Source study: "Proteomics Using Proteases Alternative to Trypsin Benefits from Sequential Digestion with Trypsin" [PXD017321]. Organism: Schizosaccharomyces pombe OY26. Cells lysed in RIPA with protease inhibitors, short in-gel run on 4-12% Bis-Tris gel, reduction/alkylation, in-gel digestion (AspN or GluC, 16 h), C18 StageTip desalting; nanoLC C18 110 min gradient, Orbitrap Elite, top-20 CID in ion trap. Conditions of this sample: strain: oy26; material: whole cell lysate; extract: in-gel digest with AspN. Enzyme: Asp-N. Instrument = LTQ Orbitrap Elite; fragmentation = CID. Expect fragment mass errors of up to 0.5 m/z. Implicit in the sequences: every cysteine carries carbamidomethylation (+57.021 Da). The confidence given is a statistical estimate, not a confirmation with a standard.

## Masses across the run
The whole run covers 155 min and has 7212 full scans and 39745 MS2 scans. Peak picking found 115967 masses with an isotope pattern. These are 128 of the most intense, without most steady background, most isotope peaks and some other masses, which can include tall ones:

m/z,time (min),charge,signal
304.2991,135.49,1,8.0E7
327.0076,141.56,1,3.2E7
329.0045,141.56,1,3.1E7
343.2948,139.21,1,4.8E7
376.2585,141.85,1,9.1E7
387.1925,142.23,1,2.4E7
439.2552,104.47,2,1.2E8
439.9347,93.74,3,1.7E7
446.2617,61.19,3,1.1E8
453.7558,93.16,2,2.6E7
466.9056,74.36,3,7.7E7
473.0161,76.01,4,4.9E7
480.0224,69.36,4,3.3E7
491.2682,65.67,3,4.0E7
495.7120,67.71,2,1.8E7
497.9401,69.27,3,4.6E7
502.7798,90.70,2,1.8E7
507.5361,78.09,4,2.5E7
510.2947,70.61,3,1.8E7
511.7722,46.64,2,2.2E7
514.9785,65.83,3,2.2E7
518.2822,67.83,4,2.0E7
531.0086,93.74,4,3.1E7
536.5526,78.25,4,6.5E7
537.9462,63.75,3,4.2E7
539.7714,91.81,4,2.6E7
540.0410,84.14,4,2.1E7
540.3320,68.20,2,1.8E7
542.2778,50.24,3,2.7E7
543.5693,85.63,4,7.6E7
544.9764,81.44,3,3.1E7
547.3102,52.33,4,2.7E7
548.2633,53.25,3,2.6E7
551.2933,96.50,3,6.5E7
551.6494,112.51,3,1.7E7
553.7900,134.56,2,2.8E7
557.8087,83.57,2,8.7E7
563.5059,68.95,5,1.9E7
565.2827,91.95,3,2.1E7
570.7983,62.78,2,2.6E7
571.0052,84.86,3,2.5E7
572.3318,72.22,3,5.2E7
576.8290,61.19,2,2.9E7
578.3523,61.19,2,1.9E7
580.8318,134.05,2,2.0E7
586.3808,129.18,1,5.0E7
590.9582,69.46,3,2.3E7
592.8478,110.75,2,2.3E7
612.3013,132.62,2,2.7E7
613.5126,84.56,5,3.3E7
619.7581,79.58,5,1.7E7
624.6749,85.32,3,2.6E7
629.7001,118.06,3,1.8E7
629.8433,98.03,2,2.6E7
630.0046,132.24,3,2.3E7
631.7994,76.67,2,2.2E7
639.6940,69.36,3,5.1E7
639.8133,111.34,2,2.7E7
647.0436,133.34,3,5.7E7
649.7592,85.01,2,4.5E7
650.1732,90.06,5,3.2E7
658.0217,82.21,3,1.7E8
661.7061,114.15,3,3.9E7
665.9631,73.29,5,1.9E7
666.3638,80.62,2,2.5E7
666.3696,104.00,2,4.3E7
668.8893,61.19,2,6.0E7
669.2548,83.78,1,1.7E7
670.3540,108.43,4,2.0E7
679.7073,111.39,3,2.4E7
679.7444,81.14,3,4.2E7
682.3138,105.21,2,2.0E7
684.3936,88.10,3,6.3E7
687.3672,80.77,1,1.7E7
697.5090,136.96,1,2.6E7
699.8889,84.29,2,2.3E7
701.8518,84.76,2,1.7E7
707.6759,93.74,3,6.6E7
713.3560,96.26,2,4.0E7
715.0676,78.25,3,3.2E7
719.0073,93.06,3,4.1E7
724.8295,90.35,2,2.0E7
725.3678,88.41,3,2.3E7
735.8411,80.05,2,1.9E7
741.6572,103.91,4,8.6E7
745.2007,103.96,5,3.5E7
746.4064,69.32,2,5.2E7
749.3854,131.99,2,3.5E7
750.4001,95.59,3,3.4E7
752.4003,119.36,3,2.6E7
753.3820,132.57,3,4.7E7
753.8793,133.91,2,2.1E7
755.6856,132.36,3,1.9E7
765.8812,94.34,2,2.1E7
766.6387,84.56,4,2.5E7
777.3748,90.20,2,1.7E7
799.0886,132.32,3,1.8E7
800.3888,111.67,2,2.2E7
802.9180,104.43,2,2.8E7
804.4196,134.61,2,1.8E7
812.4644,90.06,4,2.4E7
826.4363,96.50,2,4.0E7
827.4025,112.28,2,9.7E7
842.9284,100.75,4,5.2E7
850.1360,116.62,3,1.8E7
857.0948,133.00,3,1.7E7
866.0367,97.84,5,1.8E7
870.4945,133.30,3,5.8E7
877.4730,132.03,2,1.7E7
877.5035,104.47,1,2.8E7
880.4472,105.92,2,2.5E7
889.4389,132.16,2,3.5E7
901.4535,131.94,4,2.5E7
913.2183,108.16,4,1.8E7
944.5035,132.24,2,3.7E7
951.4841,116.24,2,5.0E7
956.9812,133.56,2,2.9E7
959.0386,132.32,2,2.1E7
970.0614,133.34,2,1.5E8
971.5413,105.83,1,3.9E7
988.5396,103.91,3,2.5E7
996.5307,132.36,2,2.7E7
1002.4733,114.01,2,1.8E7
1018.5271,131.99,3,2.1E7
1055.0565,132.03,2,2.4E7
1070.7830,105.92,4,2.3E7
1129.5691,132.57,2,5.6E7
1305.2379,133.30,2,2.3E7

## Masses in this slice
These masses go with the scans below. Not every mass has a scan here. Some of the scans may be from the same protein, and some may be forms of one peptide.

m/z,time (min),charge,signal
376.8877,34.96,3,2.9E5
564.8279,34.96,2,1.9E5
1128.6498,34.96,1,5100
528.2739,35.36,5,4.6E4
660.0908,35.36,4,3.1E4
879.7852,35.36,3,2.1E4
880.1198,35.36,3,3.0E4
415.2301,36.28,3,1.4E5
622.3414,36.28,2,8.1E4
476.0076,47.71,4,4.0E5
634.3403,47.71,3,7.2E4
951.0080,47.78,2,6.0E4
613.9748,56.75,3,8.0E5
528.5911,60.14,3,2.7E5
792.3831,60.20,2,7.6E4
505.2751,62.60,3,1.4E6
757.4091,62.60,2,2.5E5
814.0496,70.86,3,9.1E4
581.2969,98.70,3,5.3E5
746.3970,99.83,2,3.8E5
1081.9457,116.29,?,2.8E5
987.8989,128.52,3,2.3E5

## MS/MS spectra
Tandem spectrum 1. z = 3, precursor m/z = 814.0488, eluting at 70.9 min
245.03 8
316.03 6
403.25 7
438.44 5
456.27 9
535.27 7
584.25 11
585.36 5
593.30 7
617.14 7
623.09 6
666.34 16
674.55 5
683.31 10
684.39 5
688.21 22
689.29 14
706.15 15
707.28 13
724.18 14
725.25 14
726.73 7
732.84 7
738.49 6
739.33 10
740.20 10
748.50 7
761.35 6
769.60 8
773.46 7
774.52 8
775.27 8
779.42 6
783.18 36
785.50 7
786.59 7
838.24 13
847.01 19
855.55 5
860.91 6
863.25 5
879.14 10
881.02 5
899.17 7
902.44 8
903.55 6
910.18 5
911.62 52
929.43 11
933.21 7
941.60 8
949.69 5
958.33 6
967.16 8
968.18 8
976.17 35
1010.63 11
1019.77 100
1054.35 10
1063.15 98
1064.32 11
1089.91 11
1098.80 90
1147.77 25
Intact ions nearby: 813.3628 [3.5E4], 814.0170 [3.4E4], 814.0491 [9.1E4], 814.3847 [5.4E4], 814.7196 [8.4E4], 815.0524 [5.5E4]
Candidates: {"DEASSEEQSFSSSKEEVKPIVQ": 0.99}
Source protein: Probable pyruvate dehydrogenase protein X component, mitochondrial (SPCC1259.09c, O94709)
Peak identities:
mz,ion
245.03,b2
316.03,b3
403.25,b4
456.27,y4
535.27,y9++
584.25,y5
585.36,y5 iso1
666.34,y12++ or y6-NH3
683.31,y6
684.39,y6 iso1
739.33,y13++
783.18,y14++
847.01,y15++
911.62,y16++
941.60,y8
976.17,y17++
1010.63,y18-H2O++
1019.77,y18++
1063.15,y19++
1098.80,y20++
1147.77,b21++

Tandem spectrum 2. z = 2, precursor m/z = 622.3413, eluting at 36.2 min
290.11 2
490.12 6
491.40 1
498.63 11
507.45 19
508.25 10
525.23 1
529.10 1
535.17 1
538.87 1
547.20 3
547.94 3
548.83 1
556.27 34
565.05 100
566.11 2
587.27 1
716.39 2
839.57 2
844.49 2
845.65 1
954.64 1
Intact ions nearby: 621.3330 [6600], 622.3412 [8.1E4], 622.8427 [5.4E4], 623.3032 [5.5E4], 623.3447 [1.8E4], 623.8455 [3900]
Candidates: {"DQRKLIAERD": 0.99}
Source protein: Uncharacterized protein C458.02c (SPAC458.02c, Q9P3W6)
Peak identities:
mz,ion
290.11,y2
490.12,y4
556.27,b9++ or y9-H2O++
565.05,y9++
844.49,y7
845.65,y7 iso1

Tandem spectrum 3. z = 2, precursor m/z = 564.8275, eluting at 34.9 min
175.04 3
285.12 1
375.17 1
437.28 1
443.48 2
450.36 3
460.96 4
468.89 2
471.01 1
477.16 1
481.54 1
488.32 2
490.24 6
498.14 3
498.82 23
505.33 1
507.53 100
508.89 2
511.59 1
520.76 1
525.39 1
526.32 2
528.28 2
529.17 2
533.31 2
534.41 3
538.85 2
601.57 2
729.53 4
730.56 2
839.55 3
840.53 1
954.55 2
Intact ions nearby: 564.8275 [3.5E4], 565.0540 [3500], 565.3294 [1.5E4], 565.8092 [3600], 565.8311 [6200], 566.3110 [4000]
Compared with scan 2, the neutral mass is about 115.03 Da lighter. Shifted by that mass, divided by the ion's charge: scan 2's y2 to 175.04 (y1 here), y4 to 375.17 (y3 here), y7 to 729.53 (y6 here), y9++ to 507.53 (y8++ here).
Candidates: {"DQRKLIAER": 0.99}
Source protein: Uncharacterized protein C458.02c (SPAC458.02c, Q9P3W6)
Peak identities:
mz,ion
175.04,y1
375.17,y3
507.53,y8++
528.28,b4
729.53,y6
730.56,y6 iso1
954.55,b8

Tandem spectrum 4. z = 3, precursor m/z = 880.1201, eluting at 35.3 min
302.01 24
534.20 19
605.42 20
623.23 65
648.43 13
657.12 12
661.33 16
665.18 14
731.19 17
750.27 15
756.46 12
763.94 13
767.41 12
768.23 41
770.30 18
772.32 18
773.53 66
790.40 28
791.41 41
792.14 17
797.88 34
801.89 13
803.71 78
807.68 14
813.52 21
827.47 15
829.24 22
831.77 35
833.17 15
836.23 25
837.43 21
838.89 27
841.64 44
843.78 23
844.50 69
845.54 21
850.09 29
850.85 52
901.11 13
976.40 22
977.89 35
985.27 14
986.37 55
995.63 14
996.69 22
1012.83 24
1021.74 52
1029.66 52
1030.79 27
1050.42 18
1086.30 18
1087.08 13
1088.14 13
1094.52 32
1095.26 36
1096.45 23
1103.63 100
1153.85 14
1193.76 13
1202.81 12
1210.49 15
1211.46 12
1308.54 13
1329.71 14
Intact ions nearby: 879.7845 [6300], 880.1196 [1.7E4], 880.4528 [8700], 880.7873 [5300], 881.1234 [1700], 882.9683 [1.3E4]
Candidates: {"DDAMFSGLKKSKPKKSNKSNNNQA with an M+1 precursor": 0.90}
Source protein: Uncharacterized protein C458.02c (SPAC458.02c, Q9P3W6)
Peak identities:
mz,ion
302.01,b3
767.41,b14++
807.68,b22+++
831.77,b15++
841.64,y23+++
901.11,y16++
976.40,y9
986.37,y18++
1029.66,y19++
1153.85,b21++
1210.49,b22++
1308.54,b12
1329.71,y12

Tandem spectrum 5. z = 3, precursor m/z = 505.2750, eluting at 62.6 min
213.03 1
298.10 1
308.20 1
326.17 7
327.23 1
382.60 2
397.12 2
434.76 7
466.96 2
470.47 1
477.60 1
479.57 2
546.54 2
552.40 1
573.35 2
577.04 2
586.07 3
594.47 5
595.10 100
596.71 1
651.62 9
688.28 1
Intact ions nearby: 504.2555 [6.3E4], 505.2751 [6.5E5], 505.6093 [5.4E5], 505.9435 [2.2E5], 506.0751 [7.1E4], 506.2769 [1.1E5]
Candidates: {"DPIPEGTIIKKESS": 0.90}
Source protein: Uncharacterized protein C458.02c (SPAC458.02c, Q9P3W6)
Peak identities:
mz,ion
326.17,b3
397.12,y11+++
434.76,y12+++
595.10,y11++
651.62,y12++

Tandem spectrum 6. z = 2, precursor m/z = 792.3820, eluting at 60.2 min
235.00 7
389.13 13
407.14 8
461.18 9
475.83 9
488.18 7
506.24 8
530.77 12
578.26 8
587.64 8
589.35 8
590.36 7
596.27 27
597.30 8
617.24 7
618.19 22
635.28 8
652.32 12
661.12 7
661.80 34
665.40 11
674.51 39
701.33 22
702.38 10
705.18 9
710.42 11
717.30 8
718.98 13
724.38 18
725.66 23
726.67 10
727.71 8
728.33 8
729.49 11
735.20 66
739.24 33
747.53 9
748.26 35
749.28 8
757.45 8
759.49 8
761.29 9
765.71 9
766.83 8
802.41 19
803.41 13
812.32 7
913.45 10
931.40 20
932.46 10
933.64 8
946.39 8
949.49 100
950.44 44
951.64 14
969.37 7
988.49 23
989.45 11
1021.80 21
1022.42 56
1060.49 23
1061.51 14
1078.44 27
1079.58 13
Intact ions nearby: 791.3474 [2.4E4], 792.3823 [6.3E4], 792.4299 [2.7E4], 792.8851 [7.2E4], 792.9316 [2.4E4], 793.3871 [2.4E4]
Candidates: {"DFSGVEPKKPSYTE": 0.99}
Source protein: Probable pyruvate dehydrogenase protein X component, mitochondrial (SPCC1259.09c, O94709)
Peak identities:
mz,ion
235.00,a2
389.13,b4-H2O
407.14,b4
488.18,b5-H2O
506.24,b5
578.26,y5-H2O
589.35,y10++
596.27,y5
597.30,y5 iso1
617.24,b6-H2O
635.28,b6
661.80,y12++
724.38,y6
735.20,y13++
949.49,y8
950.44,y8 iso1
988.49,b9
989.45,b9 iso1
1060.49,y9-H2O
1078.44,y9
1079.58,y9 iso1

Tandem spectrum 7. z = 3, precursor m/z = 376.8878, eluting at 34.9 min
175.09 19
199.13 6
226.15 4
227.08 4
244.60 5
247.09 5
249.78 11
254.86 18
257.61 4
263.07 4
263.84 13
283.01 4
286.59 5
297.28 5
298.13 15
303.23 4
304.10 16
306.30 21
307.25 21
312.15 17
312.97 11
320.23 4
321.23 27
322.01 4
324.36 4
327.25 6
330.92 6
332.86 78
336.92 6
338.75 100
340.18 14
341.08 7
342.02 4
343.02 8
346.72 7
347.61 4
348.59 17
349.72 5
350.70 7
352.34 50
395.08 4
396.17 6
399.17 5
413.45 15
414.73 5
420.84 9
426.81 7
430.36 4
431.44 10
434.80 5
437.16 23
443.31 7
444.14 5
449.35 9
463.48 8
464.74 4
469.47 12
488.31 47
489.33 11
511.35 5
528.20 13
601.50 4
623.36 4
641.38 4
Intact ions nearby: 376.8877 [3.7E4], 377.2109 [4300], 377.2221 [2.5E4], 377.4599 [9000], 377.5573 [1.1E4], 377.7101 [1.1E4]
Candidates: {"DQRKLIAER": 0.99}
Source protein: Uncharacterized protein C458.02c (SPAC458.02c, Q9P3W6)
Peak identities:
mz,ion
175.09,y1
304.10,y2
312.15,b5-H2O++
321.23,b5++
338.75,y8+++
413.45,b7++
488.31,y4
489.33,y4 iso1
528.20,b4
641.38,b5

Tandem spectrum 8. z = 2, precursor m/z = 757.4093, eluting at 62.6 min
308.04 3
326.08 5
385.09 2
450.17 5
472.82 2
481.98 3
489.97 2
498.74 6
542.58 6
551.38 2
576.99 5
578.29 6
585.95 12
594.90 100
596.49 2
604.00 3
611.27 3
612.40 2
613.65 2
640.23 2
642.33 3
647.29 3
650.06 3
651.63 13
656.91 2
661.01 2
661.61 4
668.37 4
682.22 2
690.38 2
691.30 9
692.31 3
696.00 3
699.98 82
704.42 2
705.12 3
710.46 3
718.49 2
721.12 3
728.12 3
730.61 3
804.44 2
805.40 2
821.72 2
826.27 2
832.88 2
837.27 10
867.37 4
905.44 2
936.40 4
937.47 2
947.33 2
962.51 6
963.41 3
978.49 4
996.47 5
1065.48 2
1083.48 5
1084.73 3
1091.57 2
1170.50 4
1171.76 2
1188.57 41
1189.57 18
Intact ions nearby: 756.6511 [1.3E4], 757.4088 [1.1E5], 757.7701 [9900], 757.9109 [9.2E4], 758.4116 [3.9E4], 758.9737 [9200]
Same neutral mass as scan 5, in a different charge state and at about the same time. Recurring here: that scan's b3, y11++ and y12++.
Candidates: {"DPIPEGTIIKKESS": 0.99}
Source protein: Uncharacterized protein C458.02c (SPAC458.02c, Q9P3W6)
Peak identities:
mz,ion
308.04,b3-H2O
326.08,b3
450.17,y4
578.29,y5
585.95,y11-H2O++
594.90,y11++
651.63,y12++
691.30,y6
699.98,y13++
804.44,y7
905.44,y8
936.40,b9
937.47,b9 iso1
962.51,y9
963.41,y9 iso1
1091.57,y10
1170.50,y11-H2O
1188.57,y11
1189.57,y11 iso1

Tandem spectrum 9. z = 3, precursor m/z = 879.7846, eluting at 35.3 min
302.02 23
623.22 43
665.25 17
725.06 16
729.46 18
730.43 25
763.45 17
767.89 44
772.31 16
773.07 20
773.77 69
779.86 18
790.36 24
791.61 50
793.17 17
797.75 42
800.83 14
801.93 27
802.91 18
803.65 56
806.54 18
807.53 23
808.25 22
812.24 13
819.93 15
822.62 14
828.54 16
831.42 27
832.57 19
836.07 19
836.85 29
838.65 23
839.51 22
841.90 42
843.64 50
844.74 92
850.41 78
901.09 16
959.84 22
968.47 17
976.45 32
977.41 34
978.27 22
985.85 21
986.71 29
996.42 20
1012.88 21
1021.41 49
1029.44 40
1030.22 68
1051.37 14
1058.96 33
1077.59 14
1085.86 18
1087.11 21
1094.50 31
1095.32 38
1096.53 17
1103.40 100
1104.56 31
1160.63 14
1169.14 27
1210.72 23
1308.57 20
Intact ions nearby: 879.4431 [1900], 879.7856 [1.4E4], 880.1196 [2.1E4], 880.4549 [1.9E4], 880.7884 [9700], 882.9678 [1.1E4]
Candidates: {"DDAMFSGLKKSKPKKSNKSNNNQA": 0.99}
Source protein: Uncharacterized protein C458.02c (SPAC458.02c, Q9P3W6)
Peak identities:
mz,ion
302.02,b3
665.25,y12++
729.46,y13++
767.89,b14++
773.07,y14++
807.53,b22+++
822.62,b15-H2O++
831.42,b15++
836.85,y15++
850.41,b23+++
901.09,y16++
976.45,y9
996.42,b18++
1029.44,y19++
1103.40,y20++
1210.72,b22++
1308.57,b12

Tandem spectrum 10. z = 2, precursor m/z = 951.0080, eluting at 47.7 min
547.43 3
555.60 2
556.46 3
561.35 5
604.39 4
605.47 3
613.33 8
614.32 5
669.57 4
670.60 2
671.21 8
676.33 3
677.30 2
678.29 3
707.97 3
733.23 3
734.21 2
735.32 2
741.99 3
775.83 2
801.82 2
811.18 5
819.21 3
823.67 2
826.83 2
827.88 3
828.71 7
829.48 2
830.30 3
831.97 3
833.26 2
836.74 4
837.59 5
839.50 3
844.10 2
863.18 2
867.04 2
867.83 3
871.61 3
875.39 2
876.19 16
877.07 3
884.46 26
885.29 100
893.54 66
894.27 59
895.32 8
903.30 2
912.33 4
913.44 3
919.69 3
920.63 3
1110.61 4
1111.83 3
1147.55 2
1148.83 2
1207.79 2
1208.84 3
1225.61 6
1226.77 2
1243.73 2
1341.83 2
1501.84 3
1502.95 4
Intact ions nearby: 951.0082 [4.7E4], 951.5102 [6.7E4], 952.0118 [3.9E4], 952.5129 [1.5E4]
Relative to scan 2, the neutral mass is about 657.33 Da heavier. Moved by the same mass, divided by the ion's charge: scan 2's y4 to 1147.55 (y10 here), y7 to 1501.84 (y13 here), y9++ to 893.54 (y15++ here).
Candidates: {"DQRKLIAERDDEKTAL": 0.98}
Source protein: Uncharacterized protein C458.02c (SPAC458.02c, Q9P3W6)
Peak identities:
mz,ion
561.35,y5
613.33,a5 or b10++
671.21,b11++
676.33,y6
677.30,y6 iso1
884.46,y15-H2O++
885.29,b15++
893.54,y15++
1110.61,b9
1147.55,y10
1225.61,b10
1226.77,b10 iso1
1501.84,y13

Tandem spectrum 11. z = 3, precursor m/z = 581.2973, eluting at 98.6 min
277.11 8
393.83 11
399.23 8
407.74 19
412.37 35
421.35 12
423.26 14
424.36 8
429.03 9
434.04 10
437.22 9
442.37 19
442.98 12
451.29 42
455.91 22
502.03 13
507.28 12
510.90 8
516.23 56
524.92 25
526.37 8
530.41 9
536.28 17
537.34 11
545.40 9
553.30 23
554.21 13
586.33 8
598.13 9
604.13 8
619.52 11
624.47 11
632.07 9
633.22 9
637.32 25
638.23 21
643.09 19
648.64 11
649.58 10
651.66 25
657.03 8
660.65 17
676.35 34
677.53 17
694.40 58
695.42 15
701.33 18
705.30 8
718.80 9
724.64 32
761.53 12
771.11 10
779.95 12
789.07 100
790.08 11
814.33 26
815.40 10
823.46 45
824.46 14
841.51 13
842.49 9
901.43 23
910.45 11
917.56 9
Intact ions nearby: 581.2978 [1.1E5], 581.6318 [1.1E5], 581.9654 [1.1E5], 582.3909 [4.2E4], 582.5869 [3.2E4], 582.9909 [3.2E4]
Candidates: {"DSDRLNLSFGTIKEF": 0.99}
Source protein: Uncharacterized protein C458.02c (SPAC458.02c, Q9P3W6)
Peak identities:
mz,ion
277.11,y2-H2O
407.74,b7++
412.37,y7-H2O++
421.35,y7++
423.26,y3
451.29,b8++
516.23,b9-H2O++ or b9-NH3++
524.92,b9++
536.28,y4
553.30,b10++
604.13,b11++
637.32,y5
676.35,y6-H2O
677.53,y6-H2O iso1
694.40,y6
695.42,y6 iso1
701.33,b6
724.64,b13++
789.07,b14++
814.33,b7 or y14++
841.51,y7
901.43,b8

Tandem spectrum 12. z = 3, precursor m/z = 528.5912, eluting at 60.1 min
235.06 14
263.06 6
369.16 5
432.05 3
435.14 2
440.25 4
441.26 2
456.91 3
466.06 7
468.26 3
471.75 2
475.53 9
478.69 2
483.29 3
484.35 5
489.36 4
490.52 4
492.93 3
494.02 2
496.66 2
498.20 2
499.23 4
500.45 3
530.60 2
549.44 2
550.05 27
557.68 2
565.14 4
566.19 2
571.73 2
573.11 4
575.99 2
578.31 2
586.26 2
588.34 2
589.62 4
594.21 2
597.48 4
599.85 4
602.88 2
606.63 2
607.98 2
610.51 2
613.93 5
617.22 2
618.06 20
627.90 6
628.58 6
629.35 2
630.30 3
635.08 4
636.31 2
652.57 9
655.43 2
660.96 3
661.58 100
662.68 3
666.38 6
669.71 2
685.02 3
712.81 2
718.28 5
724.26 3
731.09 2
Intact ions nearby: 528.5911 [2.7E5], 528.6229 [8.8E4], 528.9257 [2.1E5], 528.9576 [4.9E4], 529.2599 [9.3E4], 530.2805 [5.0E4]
Candidates: {"DFSGVEPKKPSYTE": 0.90}
Source protein: Probable pyruvate dehydrogenase protein X component, mitochondrial (SPCC1259.09c, O94709)
Peak identities:
mz,ion
235.06,a2
263.06,b2
475.53,y8++
499.23,y4
618.06,y11++
652.57,y12-H2O++
661.58,y12++
724.26,y6

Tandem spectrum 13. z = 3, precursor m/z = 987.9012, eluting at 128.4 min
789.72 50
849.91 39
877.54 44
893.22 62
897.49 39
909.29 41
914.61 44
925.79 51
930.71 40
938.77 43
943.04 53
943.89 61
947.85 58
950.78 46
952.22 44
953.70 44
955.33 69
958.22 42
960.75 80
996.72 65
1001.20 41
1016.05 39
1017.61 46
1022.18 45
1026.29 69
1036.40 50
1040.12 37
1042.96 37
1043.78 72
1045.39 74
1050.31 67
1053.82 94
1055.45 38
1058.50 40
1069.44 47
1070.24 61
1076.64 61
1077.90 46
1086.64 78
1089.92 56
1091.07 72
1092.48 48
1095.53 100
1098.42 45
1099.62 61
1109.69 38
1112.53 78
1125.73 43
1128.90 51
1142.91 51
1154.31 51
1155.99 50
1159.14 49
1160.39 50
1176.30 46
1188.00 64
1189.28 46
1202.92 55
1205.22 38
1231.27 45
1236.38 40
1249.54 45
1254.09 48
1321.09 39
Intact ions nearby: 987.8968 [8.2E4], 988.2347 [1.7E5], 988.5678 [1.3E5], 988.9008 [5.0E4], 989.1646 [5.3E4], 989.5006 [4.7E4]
Candidates: not identified

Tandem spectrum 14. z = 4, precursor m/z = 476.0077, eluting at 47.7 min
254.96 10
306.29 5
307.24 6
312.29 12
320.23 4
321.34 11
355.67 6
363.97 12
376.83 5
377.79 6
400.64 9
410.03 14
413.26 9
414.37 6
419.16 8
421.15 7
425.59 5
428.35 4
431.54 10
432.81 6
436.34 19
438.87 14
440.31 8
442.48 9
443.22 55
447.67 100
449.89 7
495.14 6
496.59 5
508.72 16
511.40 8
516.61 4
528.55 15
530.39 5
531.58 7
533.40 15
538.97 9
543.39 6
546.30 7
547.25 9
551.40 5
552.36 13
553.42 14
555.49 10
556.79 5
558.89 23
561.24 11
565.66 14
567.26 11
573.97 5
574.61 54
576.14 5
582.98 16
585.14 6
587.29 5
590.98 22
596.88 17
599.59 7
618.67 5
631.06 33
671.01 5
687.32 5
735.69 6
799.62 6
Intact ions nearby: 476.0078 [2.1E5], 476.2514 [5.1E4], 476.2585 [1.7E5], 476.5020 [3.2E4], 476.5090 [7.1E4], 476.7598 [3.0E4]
Candidates: {"DQRKLIAERDDEKTAL": 0.99}
Source protein: Uncharacterized protein C458.02c (SPAC458.02c, Q9P3W6)
Peak identities:
mz,ion
321.34,b5++
413.26,b7++
447.67,b11+++
538.97,y9++
553.42,y14+++
561.24,y5
567.26,b14+++
574.61,y10++
631.06,y11++
671.01,b11++
687.32,y12++

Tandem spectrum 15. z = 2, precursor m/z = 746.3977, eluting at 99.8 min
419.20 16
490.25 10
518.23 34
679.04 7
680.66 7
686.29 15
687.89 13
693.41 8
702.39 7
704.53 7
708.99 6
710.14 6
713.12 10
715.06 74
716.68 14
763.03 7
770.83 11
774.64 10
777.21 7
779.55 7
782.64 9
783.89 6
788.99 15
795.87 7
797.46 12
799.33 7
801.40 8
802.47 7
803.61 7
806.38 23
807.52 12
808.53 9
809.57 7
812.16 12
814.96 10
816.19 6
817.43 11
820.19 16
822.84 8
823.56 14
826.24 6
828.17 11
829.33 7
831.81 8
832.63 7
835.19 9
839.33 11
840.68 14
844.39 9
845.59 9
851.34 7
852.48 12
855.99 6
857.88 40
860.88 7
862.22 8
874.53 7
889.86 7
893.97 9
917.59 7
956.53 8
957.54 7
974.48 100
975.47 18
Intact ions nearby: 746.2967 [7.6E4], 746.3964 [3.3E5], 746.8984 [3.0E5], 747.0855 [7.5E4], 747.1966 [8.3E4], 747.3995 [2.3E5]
Candidates: {"DFVGVPAPFTKSQV": 0.90}
Source protein: Uncharacterized protein C458.02c (SPAC458.02c, Q9P3W6)
Peak identities:
mz,ion
419.20,b4
490.25,a5
518.23,b5
686.29,b7
806.38,y7
807.52,y7 iso1
956.53,y9-H2O
974.48,y9
975.47,y9 iso1

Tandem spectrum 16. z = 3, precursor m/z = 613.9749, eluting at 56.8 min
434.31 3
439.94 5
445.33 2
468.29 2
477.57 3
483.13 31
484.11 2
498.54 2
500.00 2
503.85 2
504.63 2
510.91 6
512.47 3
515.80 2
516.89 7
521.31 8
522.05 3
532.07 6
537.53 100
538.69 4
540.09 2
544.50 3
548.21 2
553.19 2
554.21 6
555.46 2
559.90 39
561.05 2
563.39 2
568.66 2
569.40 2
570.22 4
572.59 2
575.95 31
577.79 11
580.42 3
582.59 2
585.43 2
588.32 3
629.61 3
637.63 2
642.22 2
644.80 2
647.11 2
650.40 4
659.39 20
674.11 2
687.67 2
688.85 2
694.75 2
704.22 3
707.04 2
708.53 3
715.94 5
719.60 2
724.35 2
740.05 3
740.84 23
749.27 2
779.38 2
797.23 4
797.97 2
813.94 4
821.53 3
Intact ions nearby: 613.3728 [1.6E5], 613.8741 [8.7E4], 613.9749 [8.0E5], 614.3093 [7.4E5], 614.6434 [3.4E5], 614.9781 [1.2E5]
Candidates: {"DDLYNQRRALQREY": 0.35}
Source protein: Uncharacterized protein C458.02c (SPAC458.02c, Q9P3W6), if the peptide is right
Peak identities:
mz,ion
537.53,y12+++ or y8-H2O++
575.95,y13+++
779.38,y6

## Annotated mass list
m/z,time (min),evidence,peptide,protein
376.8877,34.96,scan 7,DQRKLIAER,SPAC458.02c
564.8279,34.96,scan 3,DQRKLIAER,SPAC458.02c
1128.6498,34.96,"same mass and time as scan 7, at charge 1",DQRKLIAER,SPAC458.02c
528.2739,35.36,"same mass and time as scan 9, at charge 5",DDAMFSGLKKSKPKKSNKSNNNQA,SPAC458.02c
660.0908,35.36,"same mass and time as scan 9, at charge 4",DDAMFSGLKKSKPKKSNKSNNNQA,SPAC458.02c
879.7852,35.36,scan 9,DDAMFSGLKKSKPKKSNKSNNNQA,SPAC458.02c
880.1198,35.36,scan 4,DDAMFSGLKKSKPKKSNKSNNNQA with an M+1 precursor,SPAC458.02c
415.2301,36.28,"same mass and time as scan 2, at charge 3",DQRKLIAERD,SPAC458.02c
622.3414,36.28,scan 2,DQRKLIAERD,SPAC458.02c
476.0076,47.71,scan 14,DQRKLIAERDDEKTAL,SPAC458.02c
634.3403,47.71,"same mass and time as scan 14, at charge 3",DQRKLIAERDDEKTAL,SPAC458.02c
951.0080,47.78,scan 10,DQRKLIAERDDEKTAL,SPAC458.02c
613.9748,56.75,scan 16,DDLYNQRRALQREY (only a guess),"SPAC458.02c, if the peptide is right"
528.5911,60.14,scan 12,DFSGVEPKKPSYTE,SPCC1259.09c
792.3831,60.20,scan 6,DFSGVEPKKPSYTE,SPCC1259.09c
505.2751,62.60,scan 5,DPIPEGTIIKKESS,SPAC458.02c
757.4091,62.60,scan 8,DPIPEGTIIKKESS,SPAC458.02c
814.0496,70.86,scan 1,DEASSEEQSFSSSKEEVKPIVQ,SPCC1259.09c
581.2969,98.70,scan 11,DSDRLNLSFGTIKEF,SPAC458.02c
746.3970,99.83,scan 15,DFVGVPAPFTKSQV,SPAC458.02c
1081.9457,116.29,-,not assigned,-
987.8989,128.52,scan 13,not assigned,-

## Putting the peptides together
- Scans 1, 6 and 12: 2 peptides of Probable pyruvate dehydrogenase protein X component, mitochondrial (SPCC1259.09c, O94709). These scans cover residues 124-145 and 228-241 of its 456 residues.
- Scans 2, 3, 4, 5, 7, 8, 9, 10, 11, 14 and 15: 7 peptides of Uncharacterized protein C458.02c (SPAC458.02c, Q9P3W6). These scans cover residues 203-218 and 329-395 of its 468 residues. Scan 16 may belong here too.